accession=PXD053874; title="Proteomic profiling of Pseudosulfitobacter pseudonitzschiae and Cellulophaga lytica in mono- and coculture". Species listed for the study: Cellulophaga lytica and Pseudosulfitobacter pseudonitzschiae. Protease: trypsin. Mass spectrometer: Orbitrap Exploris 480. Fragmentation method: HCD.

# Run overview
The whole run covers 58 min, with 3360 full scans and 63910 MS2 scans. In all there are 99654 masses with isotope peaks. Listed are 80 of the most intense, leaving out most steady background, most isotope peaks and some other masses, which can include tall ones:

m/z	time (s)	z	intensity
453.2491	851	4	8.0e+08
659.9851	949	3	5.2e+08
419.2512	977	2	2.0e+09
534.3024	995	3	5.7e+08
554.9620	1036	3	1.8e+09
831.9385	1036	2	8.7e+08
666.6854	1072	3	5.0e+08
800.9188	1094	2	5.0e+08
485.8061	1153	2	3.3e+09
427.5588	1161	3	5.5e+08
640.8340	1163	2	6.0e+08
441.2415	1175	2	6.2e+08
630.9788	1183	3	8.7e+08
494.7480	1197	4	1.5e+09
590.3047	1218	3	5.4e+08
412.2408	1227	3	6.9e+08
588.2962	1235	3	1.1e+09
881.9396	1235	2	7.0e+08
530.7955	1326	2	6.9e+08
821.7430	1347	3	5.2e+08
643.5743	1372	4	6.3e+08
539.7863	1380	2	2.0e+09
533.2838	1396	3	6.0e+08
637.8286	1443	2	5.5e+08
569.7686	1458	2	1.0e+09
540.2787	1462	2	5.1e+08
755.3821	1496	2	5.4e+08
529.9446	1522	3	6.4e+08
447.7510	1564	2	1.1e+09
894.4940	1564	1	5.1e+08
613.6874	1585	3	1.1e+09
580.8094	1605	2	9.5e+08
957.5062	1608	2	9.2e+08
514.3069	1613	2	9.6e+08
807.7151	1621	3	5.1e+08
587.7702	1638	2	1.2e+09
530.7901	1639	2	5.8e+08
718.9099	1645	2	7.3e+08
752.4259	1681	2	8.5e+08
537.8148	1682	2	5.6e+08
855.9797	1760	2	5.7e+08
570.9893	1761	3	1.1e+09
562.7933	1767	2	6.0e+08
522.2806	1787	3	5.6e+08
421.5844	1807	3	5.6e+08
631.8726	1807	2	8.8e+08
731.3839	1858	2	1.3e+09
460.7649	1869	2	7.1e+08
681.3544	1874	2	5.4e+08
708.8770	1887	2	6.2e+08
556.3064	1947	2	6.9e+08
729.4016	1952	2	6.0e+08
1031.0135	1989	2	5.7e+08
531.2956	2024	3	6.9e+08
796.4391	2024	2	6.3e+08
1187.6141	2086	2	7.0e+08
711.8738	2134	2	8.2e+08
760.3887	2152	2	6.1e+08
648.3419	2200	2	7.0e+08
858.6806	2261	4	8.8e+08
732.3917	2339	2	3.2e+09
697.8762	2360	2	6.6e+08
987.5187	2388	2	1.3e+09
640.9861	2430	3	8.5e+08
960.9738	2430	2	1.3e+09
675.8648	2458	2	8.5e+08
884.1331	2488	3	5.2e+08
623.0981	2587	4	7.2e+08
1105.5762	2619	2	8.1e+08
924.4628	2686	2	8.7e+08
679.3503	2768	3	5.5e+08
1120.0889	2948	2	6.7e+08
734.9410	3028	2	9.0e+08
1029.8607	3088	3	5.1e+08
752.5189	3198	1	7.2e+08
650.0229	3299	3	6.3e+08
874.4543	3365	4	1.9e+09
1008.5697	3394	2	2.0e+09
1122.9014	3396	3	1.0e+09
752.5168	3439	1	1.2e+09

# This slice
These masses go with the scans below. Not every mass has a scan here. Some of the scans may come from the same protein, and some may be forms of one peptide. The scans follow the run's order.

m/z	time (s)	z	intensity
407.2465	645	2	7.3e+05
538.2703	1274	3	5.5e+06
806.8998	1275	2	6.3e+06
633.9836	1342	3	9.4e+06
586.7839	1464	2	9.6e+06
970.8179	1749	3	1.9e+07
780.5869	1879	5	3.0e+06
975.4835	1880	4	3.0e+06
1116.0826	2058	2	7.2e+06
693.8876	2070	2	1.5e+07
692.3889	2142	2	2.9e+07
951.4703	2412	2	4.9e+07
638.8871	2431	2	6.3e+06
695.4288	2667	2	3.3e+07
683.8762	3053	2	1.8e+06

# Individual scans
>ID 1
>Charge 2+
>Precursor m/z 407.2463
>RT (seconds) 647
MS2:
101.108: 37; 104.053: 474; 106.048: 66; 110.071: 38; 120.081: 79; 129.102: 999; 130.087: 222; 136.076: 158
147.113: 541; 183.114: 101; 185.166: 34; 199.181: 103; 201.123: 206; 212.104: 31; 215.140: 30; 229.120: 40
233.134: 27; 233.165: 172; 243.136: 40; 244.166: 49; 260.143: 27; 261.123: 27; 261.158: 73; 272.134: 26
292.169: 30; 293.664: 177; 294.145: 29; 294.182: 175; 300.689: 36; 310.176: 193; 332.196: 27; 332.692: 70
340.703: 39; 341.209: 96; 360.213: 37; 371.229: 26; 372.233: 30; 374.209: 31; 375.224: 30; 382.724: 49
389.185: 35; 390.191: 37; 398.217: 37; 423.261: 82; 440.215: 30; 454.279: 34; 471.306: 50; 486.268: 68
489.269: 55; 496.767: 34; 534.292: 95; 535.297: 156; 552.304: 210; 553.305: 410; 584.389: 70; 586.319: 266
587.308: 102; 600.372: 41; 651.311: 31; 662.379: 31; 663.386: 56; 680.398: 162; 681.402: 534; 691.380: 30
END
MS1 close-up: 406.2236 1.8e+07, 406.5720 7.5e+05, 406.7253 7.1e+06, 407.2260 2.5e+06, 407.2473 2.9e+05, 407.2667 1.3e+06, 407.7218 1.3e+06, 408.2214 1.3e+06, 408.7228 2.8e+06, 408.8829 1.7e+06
Fragment ions: 101.108 = imm. K, 129.102 = y1-H2O+, 130.087 = y1-NH3+, 147.113 = y1+, 199.181 = a2+, 261.158 = y2+, 486.268 = y4+, 587.308 = y5+
Interpretation: LITPQNK
Match confidence: low, 50%
Source protein: MscS Mechanosensitive ion channel (Celly_0147, F0RG22), if the peptide is right

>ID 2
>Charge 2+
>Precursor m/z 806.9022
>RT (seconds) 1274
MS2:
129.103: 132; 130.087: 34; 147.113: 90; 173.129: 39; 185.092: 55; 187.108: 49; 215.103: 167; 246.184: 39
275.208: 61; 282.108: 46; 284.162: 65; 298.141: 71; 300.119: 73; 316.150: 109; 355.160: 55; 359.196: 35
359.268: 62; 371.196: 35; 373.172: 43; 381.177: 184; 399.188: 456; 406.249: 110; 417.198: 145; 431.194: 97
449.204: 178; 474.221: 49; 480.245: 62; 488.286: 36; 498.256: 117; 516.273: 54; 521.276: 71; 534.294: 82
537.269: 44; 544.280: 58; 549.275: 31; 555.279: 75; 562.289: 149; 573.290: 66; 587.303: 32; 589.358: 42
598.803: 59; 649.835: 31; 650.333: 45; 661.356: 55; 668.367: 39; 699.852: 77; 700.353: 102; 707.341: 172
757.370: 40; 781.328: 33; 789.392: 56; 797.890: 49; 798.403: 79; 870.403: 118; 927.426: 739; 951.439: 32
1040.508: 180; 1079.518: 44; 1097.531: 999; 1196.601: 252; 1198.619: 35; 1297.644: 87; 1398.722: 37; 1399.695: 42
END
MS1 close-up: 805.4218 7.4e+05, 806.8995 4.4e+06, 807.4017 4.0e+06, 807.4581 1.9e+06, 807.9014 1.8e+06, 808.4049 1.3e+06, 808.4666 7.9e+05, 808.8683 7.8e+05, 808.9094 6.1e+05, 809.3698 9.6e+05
Fragment ions: 129.103 = y1-H2O+, 130.087 = y1-NH3+, 147.113 = y1+, 187.108 = a2+, 215.103 = b2+, 275.208 = y2+, 298.141 = b3-H2O+, 316.150 = b3+, 399.188 = b4-H2O+, 406.249 = y3+, 417.198 = b4+, 498.256 = b5-H2O+, 521.276 = y4+, 555.279 = b6-H2O+, 573.290 = b6+, 598.803 = y11++, 668.367 = b7-H2O+, 699.852 = y13++, 700.353 = y13++ M+1, 707.341 = y6+, 757.370 = y14++, 797.890 = precursor-H2O++, 870.403 = y7+, 927.426 = y8+, 1040.508 = y9+, 1079.518 = y10-H2O+, 1097.531 = y10+, 1196.601 = y11+, 1297.644 = y12+
Interpretation: VDTTVGIGYGEDMKK
Match confidence: very high, 99%
Source protein: MscS Mechanosensitive ion channel (Celly_0147, F0RG22)

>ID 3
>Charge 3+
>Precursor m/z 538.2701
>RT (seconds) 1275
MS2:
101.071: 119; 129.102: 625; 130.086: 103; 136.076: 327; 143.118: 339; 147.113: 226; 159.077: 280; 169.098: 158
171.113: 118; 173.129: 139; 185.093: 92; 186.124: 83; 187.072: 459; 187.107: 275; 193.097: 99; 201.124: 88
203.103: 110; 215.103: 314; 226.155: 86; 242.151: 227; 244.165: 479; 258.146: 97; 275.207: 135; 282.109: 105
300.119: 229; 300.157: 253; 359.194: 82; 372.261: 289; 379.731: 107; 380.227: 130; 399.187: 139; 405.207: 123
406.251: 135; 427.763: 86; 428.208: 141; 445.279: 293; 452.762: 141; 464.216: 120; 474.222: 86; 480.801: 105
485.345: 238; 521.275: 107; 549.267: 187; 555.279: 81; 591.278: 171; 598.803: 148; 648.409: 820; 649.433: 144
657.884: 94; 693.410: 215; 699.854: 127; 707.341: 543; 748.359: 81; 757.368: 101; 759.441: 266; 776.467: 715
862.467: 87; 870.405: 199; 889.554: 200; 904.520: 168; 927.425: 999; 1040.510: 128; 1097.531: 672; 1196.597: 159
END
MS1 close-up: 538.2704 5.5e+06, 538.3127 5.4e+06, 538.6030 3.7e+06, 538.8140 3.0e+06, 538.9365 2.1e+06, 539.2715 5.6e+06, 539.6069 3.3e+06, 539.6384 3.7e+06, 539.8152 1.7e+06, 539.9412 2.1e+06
Same neutral mass as scan 2, at another charge and at about the same time. Recurring here: scan 2's y7+, y8+, y9+, y10+, y11+, y11++, y13++ and y14++.
Fragment ions: 129.102 = y1-H2O+, 130.086 = y1-NH3+, 136.076 = imm. Y, 147.113 = y1+, 187.107 = a2+, 215.103 = b2+, 258.146 = TVG internal, 275.207 = y2+, 359.194 = TTVG internal, 399.187 = b4-H2O+, 406.251 = y3+, 464.216 = y8++, 521.275 = y4+, 549.267 = y10++, 555.279 = b6-H2O+, 598.803 = y11++, 699.854 = y13++, 707.341 = y6+, 748.359 = y14-H2O++, 757.368 = y14++, 870.405 = y7+, 927.425 = y8+, 1040.510 = y9+, 1097.531 = y10+, 1196.597 = y11+
Interpretation: VDTTVGIGYGEDMKK
Match confidence: very high, 99%
Source protein: MscS Mechanosensitive ion channel (Celly_0147, F0RG22)

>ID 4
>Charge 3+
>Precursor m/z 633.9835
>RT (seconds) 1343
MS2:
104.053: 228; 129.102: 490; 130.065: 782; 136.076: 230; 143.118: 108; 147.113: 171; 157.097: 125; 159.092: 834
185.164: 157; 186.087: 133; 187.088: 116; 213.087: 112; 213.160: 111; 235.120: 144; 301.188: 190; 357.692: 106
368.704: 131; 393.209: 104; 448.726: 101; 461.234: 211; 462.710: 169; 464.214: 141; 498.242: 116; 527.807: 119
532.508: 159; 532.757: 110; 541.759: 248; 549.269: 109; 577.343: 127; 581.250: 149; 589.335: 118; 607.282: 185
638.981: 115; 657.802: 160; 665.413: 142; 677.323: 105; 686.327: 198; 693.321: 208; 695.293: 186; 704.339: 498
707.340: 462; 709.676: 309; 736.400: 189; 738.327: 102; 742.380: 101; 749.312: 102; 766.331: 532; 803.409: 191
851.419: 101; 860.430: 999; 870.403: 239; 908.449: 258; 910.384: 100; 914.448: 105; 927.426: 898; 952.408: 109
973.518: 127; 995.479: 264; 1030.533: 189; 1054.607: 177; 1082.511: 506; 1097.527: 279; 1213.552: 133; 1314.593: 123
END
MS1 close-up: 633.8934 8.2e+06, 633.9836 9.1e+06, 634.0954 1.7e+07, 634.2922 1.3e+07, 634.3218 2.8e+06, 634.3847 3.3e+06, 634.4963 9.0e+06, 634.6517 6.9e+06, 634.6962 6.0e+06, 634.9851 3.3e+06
Relative to scan 2, the neutral mass is about 287.14 Da heavier. Shared peaks include that scan's y1+, y6+, y7+, y8+ and y10+. Shifted by that mass: scan 2's b4+ to 704.339 (b6+ here), b6+ to 860.430 (b8+ here).
Fragment ions: 104.053 = imm. M, 129.102 = y1-H2O+, 136.076 = imm. Y, 147.113 = y1+, 464.214 = y8++, 549.269 = y10++, 686.327 = b6-H2O+, 704.339 = b6+, 707.340 = y6+, 803.409 = b7+, 860.430 = b8+, 870.403 = y7+, 927.426 = y8+, 973.518 = b9+, 1030.533 = b10+, 1097.527 = y10+
Interpretation: MRVDTTVGIGYGEDMKK
Match confidence: high, 90%
Source protein: MscS Mechanosensitive ion channel (Celly_0147, F0RG22)
Apparently also in the isolation window: ANPHSMGAWSPDSKSQVATMSSGDFKANEK (5+, m/z 633.89): 186.087 = b2+, 461.234 = y4+, 695.293 = b7+, 736.400 = y6+, 766.331 = b8+, 908.449 = y8+, 952.408 = b9+, 995.479 = y9+, 1082.511 = y10+, 1213.552 = y11+, 1314.593 = y12+

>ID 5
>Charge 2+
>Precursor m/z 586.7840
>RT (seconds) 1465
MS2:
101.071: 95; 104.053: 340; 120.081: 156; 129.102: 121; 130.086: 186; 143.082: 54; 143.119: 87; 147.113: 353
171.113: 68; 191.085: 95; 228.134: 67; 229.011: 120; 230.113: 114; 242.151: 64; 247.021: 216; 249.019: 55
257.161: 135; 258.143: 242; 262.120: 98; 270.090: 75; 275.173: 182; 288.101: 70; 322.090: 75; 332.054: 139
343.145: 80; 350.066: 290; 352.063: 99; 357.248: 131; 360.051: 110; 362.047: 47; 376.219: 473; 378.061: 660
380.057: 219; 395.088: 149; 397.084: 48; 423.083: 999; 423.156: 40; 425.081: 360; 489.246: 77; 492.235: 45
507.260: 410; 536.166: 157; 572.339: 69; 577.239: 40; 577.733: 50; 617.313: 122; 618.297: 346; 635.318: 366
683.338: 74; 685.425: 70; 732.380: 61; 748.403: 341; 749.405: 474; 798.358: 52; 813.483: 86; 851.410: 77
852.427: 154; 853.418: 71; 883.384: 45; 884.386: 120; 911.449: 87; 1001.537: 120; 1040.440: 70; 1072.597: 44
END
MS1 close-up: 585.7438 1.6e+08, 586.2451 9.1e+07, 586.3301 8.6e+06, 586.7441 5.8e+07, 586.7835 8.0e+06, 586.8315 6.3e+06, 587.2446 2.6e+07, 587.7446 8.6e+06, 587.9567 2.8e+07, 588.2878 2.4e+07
Fragment ions: no assignments
Interpretation: unidentified

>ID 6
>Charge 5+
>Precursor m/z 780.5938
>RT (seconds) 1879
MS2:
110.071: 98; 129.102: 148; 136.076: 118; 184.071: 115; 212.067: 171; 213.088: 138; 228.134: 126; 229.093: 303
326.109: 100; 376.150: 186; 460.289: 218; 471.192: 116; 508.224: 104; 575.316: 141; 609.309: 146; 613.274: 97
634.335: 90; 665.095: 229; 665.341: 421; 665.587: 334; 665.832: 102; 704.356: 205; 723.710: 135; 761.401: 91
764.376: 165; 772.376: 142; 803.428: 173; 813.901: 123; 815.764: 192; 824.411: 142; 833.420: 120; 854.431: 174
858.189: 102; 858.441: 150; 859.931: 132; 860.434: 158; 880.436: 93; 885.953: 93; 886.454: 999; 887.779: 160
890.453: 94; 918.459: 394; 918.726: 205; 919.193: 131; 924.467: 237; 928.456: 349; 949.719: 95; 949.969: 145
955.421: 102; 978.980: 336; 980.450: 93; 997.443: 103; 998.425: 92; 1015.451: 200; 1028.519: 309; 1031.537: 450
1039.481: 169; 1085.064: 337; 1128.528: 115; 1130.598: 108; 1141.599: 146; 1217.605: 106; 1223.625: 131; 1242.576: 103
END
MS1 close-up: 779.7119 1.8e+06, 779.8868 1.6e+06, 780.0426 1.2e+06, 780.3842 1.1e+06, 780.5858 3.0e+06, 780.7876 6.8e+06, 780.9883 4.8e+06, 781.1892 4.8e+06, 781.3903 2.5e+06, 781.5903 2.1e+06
Fragment ions: 110.071 = imm. H, 136.076 = imm. Y, 212.067 = b2-NH3+, 213.088 = PD internal, 228.134 = QV internal, 229.093 = b2+, 326.109 = b3-NH3+, 376.150 = PDY internal, 460.289 = y4+, 471.192 = b4+, 508.224 = b9++, 575.316 = y5+, 613.274 = b11-NH3++, 634.335 = y11++, 704.356 = y6+, 723.710 = y19+++, 761.401 = y20+++, 803.428 = y7+, 815.764 = y21+++, 824.411 = y14++, 859.931 = y15++, 860.434 = y15++ M+1, 886.454 = y23+++, 918.459 = y8+, 924.467 = y24+++, 928.456 = y16++, 978.980 = y17++, 997.443 = b9-H2O+, 998.425 = b9-NH3+, 1015.451 = b9+, 1028.519 = y18++, 1031.537 = y9+, 1085.064 = y19++, 1128.528 = b10+, 1130.598 = y10+, 1141.599 = y20++, 1242.576 = b11+
Interpretation: NNNQVDKDSLNPDYILVTHAHQDHVLDVEDIATR
Match confidence: high, 90%
Source protein: UPF0173 metal-dependent hydrolase Celly_2693 (Celly_2693, F0RAE7)

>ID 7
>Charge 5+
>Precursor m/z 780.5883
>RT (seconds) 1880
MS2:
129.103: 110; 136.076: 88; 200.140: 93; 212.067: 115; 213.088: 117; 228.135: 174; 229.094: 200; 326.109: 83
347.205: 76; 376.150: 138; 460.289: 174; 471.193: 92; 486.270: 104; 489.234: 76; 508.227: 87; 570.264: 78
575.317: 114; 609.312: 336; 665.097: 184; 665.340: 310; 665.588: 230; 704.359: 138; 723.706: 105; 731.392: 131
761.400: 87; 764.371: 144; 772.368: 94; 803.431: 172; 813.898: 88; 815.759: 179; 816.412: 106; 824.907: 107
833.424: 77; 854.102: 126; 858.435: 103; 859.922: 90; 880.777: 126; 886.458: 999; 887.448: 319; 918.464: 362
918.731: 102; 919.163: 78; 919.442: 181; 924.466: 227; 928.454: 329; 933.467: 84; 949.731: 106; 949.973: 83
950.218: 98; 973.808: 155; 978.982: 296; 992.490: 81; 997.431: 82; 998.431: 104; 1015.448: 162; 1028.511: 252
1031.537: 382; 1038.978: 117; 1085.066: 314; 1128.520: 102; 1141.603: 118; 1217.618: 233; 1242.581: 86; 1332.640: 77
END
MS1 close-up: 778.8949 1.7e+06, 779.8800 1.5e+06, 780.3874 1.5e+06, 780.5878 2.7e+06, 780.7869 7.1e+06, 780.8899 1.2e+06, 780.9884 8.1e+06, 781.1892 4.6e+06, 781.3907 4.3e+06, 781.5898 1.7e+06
Same precursor as scan 6 and at about the same time. Recurring here: scan 6's y18++, y19++, y19+++, y20++, y20+++, y21+++, y23+++ and y24+++.
Fragment ions: 136.076 = imm. Y, 200.140 = QV-CO internal, 212.067 = b2-NH3+, 213.088 = PD internal, 228.135 = QV internal, 229.094 = b2+, 326.109 = b3-NH3+, 347.205 = y3+, 376.150 = PDY internal, 460.289 = y4+, 471.193 = b4+, 489.234 = PDYI internal, 508.227 = b9++, 570.264 = b5+, 575.317 = y5+, 704.359 = y6+, 723.706 = y19+++, 761.400 = y20+++, 803.431 = y7+, 815.759 = y21+++, 854.102 = y22+++, 859.922 = y15++, 886.458 = y23+++, 918.464 = y8+, 919.442 = y16-H2O++, 924.466 = y24+++, 928.454 = y16++, 978.982 = y17++, 997.431 = b9-H2O+, 998.431 = b9-NH3+, 1015.448 = b9+, 1028.511 = y18++, 1031.537 = y9+, 1085.066 = y19++, 1128.520 = b10+, 1141.603 = y20++, 1242.581 = b11+
Interpretation: NNNQVDKDSLNPDYILVTHAHQDHVLDVEDIATR
Match confidence: very high, 99%
Source protein: UPF0173 metal-dependent hydrolase Celly_2693 (Celly_2693, F0RAE7)

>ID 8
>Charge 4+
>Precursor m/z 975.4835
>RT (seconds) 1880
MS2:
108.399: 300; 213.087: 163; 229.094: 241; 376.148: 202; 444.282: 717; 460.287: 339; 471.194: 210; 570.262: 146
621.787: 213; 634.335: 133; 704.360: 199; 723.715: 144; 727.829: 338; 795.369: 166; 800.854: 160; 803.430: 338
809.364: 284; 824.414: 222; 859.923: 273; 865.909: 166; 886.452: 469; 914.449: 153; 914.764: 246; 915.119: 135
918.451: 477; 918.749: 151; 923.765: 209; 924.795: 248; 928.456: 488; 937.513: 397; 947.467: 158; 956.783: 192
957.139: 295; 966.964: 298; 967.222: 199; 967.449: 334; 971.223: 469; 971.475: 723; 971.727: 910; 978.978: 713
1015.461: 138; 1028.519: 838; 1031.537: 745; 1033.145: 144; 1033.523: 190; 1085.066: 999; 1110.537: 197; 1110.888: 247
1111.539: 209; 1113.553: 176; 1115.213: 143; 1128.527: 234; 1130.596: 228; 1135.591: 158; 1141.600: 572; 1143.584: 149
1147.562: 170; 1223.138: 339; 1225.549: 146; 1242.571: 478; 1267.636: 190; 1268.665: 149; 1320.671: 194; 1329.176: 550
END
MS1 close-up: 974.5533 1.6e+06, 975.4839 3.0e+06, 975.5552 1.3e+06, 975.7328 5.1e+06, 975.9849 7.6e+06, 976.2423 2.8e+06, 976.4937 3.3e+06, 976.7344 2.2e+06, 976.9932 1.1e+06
Same neutral mass as scan 7, in a different charge state and at about the same time. Recurring here: that scan's y15++, y16++, y17++, y18++, y19++, y19+++, y20++ and y23+++.
Fragment ions: 213.087 = PD internal, 229.094 = b2+, 376.148 = PDY internal, 460.287 = y4+, 471.194 = b4+, 570.262 = b5+, 621.787 = b11++, 634.335 = y11++, 704.360 = y6+, 723.715 = y19+++, 727.829 = b13++, 795.369 = b7-H2O+, 800.854 = b14-NH3++, 803.430 = y7+, 809.364 = b14++, 824.414 = y14++, 859.923 = y15++, 865.909 = b15++, 886.452 = y23+++, 918.451 = y8+, 923.765 = b24+++, 928.456 = y16++, 956.783 = b25+++, 971.223 = precursor-NH3++++, 971.475 = precursor-NH3++++ M+1, 971.727 = precursor-NH3++++ M+2, 978.978 = y17++, 1015.461 = b9+, 1028.519 = y18++, 1031.537 = y9+, 1085.066 = y19++, 1110.537 = y29+++, 1128.527 = b10+, 1130.596 = y10+, 1141.600 = y20++, 1143.584 = y30+++, 1223.138 = y21++, 1225.549 = b11-NH3+, 1242.571 = b11+, 1320.671 = y23-NH3++, 1329.176 = y23++
Interpretation: NNNQVDKDSLNPDYILVTHAHQDHVLDVEDIATR
Match confidence: very high, 99%
Source protein: UPF0173 metal-dependent hydrolase Celly_2693 (Celly_2693, F0RAE7)

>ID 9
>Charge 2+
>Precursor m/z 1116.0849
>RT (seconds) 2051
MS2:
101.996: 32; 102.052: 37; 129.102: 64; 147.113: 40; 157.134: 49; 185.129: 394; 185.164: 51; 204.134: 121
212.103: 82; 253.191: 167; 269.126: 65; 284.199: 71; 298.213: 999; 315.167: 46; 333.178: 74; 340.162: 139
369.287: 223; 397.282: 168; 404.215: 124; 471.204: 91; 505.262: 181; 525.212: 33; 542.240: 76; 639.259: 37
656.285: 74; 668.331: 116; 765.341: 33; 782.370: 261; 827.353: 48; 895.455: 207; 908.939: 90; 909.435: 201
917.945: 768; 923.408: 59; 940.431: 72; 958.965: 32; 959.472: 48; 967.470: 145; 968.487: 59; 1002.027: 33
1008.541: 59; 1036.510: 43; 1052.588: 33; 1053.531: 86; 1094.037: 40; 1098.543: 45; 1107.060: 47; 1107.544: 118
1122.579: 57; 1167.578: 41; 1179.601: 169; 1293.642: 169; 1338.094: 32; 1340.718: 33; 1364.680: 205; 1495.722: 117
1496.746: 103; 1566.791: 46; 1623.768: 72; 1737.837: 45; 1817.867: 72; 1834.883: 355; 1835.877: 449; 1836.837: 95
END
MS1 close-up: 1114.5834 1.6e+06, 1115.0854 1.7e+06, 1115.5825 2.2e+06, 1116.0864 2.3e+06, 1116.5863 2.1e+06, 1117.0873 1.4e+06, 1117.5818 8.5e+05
Fragment ions: 129.102 = y1-H2O+, 147.113 = y1+, 157.134 = a2+, 185.129 = b2+, 204.134 = y2+, 212.103 = PN internal, 269.126 = PNG internal, 284.199 = AIV internal, 298.213 = b3+, 315.167 = y3-H2O+, 333.178 = y3+, 340.162 = PNGA internal, 369.287 = a4+, 397.282 = b4+, 404.215 = y4+, 471.204 = PNGAM internal, 505.262 = y5+, 542.240 = PNGAMA internal, 668.331 = y6+, 765.341 = y7-NH3+, 782.370 = y7+, 895.455 = y8+, 908.939 = y18-H2O++, 909.435 = y18-NH3++, 917.945 = y18++, 958.965 = y19-NH3++, 959.472 = y19-NH3++ M+1, 967.470 = y19++, 1008.541 = y9+, 1122.579 = y10+, 1179.601 = y11+, 1293.642 = y12+, 1364.680 = y13+, 1495.722 = y14+, 1623.768 = y16+, 1737.837 = y17+, 1817.867 = y18-NH3+, 1834.883 = y18+, 1835.877 = y18+ M+1
Interpretation: LAIVPNGAMANGNIINYTAEGK
Match confidence: very high, 99%
Source protein: MscS Mechanosensitive ion channel (Celly_0147, F0RG22)

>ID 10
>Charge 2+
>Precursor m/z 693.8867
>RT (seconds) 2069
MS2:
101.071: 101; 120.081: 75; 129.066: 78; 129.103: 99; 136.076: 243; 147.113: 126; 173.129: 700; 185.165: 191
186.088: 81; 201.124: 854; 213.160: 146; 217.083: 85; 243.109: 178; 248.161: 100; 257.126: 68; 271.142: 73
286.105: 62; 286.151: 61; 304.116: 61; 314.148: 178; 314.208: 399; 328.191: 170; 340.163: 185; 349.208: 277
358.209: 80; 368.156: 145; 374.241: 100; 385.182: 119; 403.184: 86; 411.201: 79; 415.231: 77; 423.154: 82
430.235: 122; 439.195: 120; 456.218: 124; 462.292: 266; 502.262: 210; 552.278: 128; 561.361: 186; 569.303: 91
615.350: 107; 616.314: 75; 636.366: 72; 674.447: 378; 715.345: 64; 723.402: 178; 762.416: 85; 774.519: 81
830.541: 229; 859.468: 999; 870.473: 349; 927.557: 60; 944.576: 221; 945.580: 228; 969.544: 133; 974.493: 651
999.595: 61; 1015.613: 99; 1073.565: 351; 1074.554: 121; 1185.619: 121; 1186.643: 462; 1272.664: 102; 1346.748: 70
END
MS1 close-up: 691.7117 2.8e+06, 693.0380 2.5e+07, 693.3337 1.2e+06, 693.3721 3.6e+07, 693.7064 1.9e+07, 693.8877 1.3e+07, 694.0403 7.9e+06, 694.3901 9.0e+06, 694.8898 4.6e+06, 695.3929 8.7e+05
Fragment ions: 120.081 = imm. F, 129.103 = y1-H2O+, 147.113 = y1+, 173.129 = a2+, 185.165 = VL-CO internal, 201.124 = b2+, 213.160 = VL internal, 314.208 = b3+, 358.209 = y3+, 415.231 = y4+, 430.235 = y8++, 502.262 = y5+, 615.350 = y6+, 616.314 = PFISGN internal, 762.416 = y7+, 859.468 = y8+, 974.493 = y9+, 1073.565 = y10+, 1186.643 = y11+
Interpretation: TVLVDPFISGNPK
Match confidence: very high, 99%
Source protein: UPF0173 metal-dependent hydrolase Celly_2693 (Celly_2693, F0RAE7)

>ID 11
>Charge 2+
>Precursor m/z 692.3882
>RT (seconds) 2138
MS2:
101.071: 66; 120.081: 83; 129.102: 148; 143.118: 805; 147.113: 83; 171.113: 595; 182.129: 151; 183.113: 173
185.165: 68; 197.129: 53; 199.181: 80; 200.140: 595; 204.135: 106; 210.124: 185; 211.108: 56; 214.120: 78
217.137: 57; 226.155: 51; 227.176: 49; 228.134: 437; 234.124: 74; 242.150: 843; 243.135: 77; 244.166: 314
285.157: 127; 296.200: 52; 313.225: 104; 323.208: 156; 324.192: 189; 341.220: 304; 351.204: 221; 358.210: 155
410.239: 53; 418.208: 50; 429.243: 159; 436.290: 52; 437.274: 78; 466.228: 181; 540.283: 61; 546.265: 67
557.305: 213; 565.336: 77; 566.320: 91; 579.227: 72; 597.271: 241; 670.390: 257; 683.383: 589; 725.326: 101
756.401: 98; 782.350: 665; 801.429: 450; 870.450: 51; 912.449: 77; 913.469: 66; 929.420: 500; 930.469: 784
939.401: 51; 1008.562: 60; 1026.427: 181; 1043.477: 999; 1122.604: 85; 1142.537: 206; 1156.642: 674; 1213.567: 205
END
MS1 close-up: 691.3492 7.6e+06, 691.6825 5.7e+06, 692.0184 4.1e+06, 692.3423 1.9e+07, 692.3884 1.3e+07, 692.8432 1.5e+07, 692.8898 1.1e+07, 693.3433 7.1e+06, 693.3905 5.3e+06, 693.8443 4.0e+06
Fragment ions: 101.071 = a1+, 129.102 = y1-H2O+, 147.113 = y1+, 199.181 = LL-CO internal, 200.140 = a2+, 210.124 = b2-H2O+, 211.108 = b2-NH3+, 226.155 = y2-H2O+, 227.176 = LL internal, 228.134 = b2+, 243.135 = LE internal, 244.166 = y2+, 313.225 = a3+, 323.208 = b3-H2O+, 324.192 = b3-NH3+, 341.220 = b3+, 358.210 = y3+, 429.243 = y4+, 436.290 = b4-H2O+, 437.274 = b4-NH3+, 540.283 = y5-NH3+, 557.305 = y5+, 565.336 = b5-H2O+, 566.320 = b5-NH3+, 670.390 = y6+, 683.383 = precursor-H2O++, 801.429 = y7+, 930.469 = y8+, 1008.562 = b9-H2O+, 1122.604 = b10-H2O+, 1156.642 = y10+
Interpretation: QVLLEMLQANPK
Match confidence: very high, 99%
Source protein: MscS Mechanosensitive ion channel (Celly_0147, F0RG22)
Apparently also in the isolation window: GIAVNFGQMDFGK (2+, m/z 692.34): 171.113 = b2+, 204.135 = y2+, 242.150 = b3+, 351.204 = y3+, 466.228 = y4+, 597.271 = y5+, 725.326 = y6+, 782.350 = y7+, 929.420 = y8+, 1142.537 = y10+, 1213.567 = y11+

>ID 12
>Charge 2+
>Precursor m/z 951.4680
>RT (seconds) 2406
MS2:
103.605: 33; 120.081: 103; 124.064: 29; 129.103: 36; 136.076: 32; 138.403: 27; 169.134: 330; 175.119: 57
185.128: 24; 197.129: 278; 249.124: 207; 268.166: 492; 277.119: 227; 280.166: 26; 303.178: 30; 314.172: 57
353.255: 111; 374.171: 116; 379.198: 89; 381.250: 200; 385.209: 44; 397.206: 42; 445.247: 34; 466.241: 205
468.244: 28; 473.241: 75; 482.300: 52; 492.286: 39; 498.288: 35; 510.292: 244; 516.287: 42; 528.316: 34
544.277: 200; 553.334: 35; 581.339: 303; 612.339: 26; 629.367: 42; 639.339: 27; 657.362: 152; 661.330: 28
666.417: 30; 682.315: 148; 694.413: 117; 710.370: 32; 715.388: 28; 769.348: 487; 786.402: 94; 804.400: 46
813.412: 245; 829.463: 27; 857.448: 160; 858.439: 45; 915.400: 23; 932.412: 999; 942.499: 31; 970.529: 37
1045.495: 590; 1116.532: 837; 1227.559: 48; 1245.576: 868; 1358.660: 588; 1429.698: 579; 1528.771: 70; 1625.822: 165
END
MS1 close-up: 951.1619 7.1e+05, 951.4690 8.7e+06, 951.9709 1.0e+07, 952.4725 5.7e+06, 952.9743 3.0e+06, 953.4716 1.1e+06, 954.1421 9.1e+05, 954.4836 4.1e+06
Fragment ions: no assignments
Interpretation: no confident match

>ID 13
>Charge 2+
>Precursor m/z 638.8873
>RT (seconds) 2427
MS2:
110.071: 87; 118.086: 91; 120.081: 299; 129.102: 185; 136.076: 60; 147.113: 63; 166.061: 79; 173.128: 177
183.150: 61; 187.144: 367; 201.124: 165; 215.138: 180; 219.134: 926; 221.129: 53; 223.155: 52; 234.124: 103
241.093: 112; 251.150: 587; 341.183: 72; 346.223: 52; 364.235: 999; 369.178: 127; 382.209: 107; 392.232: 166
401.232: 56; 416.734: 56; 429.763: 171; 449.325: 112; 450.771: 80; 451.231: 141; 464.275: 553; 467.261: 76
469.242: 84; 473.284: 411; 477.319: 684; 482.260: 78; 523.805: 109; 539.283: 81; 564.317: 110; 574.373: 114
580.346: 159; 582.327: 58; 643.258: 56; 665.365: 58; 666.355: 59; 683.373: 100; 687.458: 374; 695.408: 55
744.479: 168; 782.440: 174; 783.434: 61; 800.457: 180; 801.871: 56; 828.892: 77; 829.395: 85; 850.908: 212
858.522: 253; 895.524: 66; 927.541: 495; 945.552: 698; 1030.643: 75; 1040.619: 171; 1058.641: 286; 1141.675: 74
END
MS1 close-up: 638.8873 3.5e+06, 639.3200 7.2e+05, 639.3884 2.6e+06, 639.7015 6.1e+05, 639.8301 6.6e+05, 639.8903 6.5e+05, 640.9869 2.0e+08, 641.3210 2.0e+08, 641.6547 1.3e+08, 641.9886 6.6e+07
Fragment ions: 110.071 = imm. H, 118.086 = y1+, 187.144 = LT-CO internal, 201.124 = y2-H2O+, 215.138 = LT internal, 219.134 = y2+, 223.155 = a2+, 251.150 = b2+, 346.223 = b3-H2O+, 364.235 = b3+, 382.209 = PIGN internal, 429.763 = b8++, 449.325 = a4+, 464.275 = b9-H2O++, 469.242 = PIGNS internal, 473.284 = b9++, 477.319 = b4+, 574.373 = b5+, 580.346 = b11++, 582.327 = PIGNSL internal, 687.458 = b6+, 744.479 = b7+, 782.440 = y8-H2O+, 783.434 = y8-NH3+, 800.457 = y8+, 858.522 = b8+, 895.524 = y9-H2O+, 927.541 = b9-H2O+, 945.552 = b9+, 1030.643 = a10+, 1040.619 = b10-H2O+, 1058.641 = b10+, 1141.675 = b11-H2O+
Interpretation: LHLLPIGNSLTV
Match confidence: very high, 99%
Source protein: UPF0173 metal-dependent hydrolase Celly_2693 (Celly_2693, F0RAE7)

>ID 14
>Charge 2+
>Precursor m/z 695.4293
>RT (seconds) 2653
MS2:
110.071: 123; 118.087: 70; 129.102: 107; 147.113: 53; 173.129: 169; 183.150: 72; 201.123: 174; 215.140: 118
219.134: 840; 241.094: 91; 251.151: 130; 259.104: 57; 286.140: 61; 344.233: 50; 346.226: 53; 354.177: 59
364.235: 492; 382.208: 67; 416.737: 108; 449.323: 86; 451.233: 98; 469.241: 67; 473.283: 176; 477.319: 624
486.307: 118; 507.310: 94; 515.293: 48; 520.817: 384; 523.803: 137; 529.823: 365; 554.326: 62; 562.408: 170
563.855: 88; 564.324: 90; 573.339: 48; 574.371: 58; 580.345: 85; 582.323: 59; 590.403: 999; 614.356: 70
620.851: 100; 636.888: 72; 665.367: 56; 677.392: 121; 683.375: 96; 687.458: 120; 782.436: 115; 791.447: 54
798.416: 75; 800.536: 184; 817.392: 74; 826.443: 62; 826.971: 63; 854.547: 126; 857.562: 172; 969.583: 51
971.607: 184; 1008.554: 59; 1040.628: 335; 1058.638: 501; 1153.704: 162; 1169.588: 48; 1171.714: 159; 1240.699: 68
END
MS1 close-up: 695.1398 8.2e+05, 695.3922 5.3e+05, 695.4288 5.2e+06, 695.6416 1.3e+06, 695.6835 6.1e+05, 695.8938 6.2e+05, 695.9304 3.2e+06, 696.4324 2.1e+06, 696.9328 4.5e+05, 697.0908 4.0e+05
Compared with scan 13, the neutral mass is about 113.08 Da heavier. Shared peaks include that scan's y1+ and y2+. Shifted by that mass: that scan's b2+ to 364.235 (b3+ here), b3+ to 477.319 (b4+ here), b4+ to 590.403 (b5+ here), b5+ to 687.458 (b6+ here), b6+ to 800.536 (b7+ here).
Fragment ions: 110.071 = imm. H, 118.087 = y1+, 201.123 = y2-H2O+, 215.140 = LT internal, 219.134 = y2+, 241.094 = GNS-H2O internal, 251.151 = LH internal, 259.104 = GNS internal, 344.233 = b6++, 346.226 = b3-H2O+, 364.235 = b3+, 382.208 = PIGN internal, 449.323 = a4+, 469.241 = PIGNS internal, 477.319 = b4+, 486.307 = b9++, 520.817 = b10-H2O++, 529.823 = b10++, 562.408 = a5+, 573.339 = y11-H2O++, 582.323 = PIGNSL internal, 590.403 = b5+, 636.888 = b12++, 687.458 = b6+, 782.436 = y8-H2O+, 800.536 = b7+, 857.562 = b8+, 971.607 = b9+, 1040.628 = b10-H2O+, 1058.638 = b10+, 1153.704 = b11-H2O+, 1171.714 = b11+
Interpretation: LLHLLPIGNSLTV
Match confidence: very high, 99%
Source protein: UPF0173 metal-dependent hydrolase Celly_2693 (Celly_2693, F0RAE7)

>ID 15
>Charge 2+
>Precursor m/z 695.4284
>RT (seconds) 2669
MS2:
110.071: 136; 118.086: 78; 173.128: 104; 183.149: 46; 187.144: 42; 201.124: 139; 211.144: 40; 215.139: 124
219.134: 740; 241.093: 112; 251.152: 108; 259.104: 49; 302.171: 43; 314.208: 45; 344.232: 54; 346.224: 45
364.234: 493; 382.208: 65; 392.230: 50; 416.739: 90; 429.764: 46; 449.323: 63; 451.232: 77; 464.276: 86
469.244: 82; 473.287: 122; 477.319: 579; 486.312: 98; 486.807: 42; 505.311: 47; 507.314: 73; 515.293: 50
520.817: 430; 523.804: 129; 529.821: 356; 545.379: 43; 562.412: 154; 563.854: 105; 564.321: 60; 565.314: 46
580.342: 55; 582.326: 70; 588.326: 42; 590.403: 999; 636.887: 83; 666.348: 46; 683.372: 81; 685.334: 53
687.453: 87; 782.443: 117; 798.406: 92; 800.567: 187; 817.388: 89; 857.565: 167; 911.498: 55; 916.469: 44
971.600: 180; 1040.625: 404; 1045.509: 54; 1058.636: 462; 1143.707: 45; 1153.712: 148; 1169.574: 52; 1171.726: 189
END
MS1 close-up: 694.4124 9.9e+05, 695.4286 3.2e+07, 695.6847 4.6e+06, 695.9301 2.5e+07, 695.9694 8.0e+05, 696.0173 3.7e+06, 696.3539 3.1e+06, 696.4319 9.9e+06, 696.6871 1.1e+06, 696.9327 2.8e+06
Same precursor as scan 14 and at about the same time. Shared peaks include scan 14's b8+, b9+, b10+, b10++, b11+, b12++, y1+ and y2+.
Fragment ions: 110.071 = imm. H, 118.086 = y1+, 183.149 = LP-CO internal, 187.144 = LT-CO internal, 201.124 = y2-H2O+, 211.144 = LP internal, 215.139 = LT internal, 219.134 = y2+, 241.093 = GNS-H2O internal, 251.152 = LH internal, 259.104 = GNS internal, 302.171 = SLT internal, 314.208 = y3-H2O+, 344.232 = b6++, 346.224 = b3-H2O+, 364.234 = b3+, 382.208 = PIGN internal, 449.323 = a4+, 469.244 = PIGNS internal, 477.319 = b4+, 520.817 = b10-H2O++, 529.821 = b10++, 582.326 = PIGNSL internal, 590.403 = b5+, 636.887 = b12++, 687.453 = b6+, 782.443 = y8-H2O+, 857.565 = b8+, 971.600 = b9+, 1040.625 = b10-H2O+, 1058.636 = b10+, 1153.712 = b11-H2O+, 1171.726 = b11+
Interpretation: LLHLLPIGNSLTV
Match confidence: very high, 99%
Source protein: UPF0173 metal-dependent hydrolase Celly_2693 (Celly_2693, F0RAE7)
Apparently also in the isolation window: SREPQSILEEVNDLWNR (3+, m/z 695.68): 588.326 = y4+, 798.406 = b7+, 911.498 = b8+, 916.469 = y7+, 1045.509 = y8+, 1169.574 = b10+

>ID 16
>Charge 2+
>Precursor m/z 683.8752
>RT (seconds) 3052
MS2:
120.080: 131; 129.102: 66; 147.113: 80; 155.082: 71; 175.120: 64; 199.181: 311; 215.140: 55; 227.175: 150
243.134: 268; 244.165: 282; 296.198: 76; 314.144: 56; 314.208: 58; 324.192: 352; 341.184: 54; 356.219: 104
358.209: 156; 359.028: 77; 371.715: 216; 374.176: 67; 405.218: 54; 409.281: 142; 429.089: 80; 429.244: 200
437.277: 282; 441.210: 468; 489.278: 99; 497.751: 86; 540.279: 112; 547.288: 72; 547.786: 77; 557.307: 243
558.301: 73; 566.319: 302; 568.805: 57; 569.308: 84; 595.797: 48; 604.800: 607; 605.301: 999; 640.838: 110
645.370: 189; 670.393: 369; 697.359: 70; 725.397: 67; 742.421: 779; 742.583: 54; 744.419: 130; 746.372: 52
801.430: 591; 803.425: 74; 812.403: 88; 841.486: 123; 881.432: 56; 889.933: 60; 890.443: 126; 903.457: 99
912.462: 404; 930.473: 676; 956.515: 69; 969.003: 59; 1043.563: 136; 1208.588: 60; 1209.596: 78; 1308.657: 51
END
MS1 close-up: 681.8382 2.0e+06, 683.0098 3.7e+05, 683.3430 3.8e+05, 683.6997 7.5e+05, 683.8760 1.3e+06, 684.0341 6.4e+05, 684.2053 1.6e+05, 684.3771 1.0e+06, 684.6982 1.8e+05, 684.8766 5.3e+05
Compared with scan 11, the neutral mass is about 17.03 Da lighter. Recurring here: that scan's y1+, y2+, y3+, y4+, y5+, y6+, y7+ and y8+. Moved by the same mass: that scan's b3+ to 324.192.
Fragment ions: 129.102 = y1-H2O+, 147.113 = y1+, 244.165 = y2+, 296.198 = a3+, 314.144 = QAN internal, 324.192 = b3+, 341.184 = y3-NH3+, 356.219 = LLE internal, 358.209 = y3+, 374.176 = LEM internal, 409.281 = a4+, 429.244 = y4+, 437.277 = b4+, 540.279 = y5-NH3+, 557.307 = y5+, 566.319 = b5+, 670.393 = y6+, 697.359 = b6+, 801.430 = y7+, 912.462 = y8-H2O+, 930.473 = y8+, 1043.563 = y9+
Interpretation: (-17.03)-QVLLEMLQANPK
Match confidence: very high, 99%
Source protein: MscS Mechanosensitive ion channel (Celly_0147, F0RG22)

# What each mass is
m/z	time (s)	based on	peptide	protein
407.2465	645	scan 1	LITPQNK (only a guess)	MscS Mechanosensitive ion channel (F0RG22), if the peptide is right
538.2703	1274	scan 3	VDTTVGIGYGEDMKK	MscS Mechanosensitive ion channel (F0RG22)
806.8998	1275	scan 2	VDTTVGIGYGEDMKK	MscS Mechanosensitive ion channel (F0RG22)
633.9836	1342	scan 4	MRVDTTVGIGYGEDMKK	MscS Mechanosensitive ion channel (F0RG22)
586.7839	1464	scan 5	unlabelled	-
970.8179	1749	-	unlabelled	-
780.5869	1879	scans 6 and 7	NNNQVDKDSLNPDYILVTHAHQDHVLDVEDIATR	UPF0173 metal-dependent hydrolase Celly_2693 (F0RAE7)
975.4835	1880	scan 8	NNNQVDKDSLNPDYILVTHAHQDHVLDVEDIATR	UPF0173 metal-dependent hydrolase Celly_2693 (F0RAE7)
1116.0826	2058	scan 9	LAIVPNGAMANGNIINYTAEGK	MscS Mechanosensitive ion channel (F0RG22)
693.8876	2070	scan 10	TVLVDPFISGNPK	UPF0173 metal-dependent hydrolase Celly_2693 (F0RAE7)
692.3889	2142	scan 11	QVLLEMLQANPK	MscS Mechanosensitive ion channel (F0RG22)
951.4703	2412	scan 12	unlabelled	-
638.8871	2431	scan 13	LHLLPIGNSLTV	UPF0173 metal-dependent hydrolase Celly_2693 (F0RAE7)
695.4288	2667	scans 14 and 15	LLHLLPIGNSLTV	UPF0173 metal-dependent hydrolase Celly_2693 (F0RAE7)
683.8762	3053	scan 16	(-17.03)-QVLLEMLQANPK	MscS Mechanosensitive ion channel (F0RG22)

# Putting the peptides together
- Scans 2, 3, 4, 9, 11 and 16: 4 peptides of MscS Mechanosensitive ion channel (Celly_0147, F0RG22). These scans cover residues 153-191 and 194-205 of its 269 residues. Scan 1 may belong here too.
- Scans 6, 7, 8, 10, 13, 14 and 15: 4 peptides of UPF0173 metal-dependent hydrolase Celly_2693 (Celly_2693, F0RAE7). These scans cover residues 19-65 and 214-226 of its 226 residues.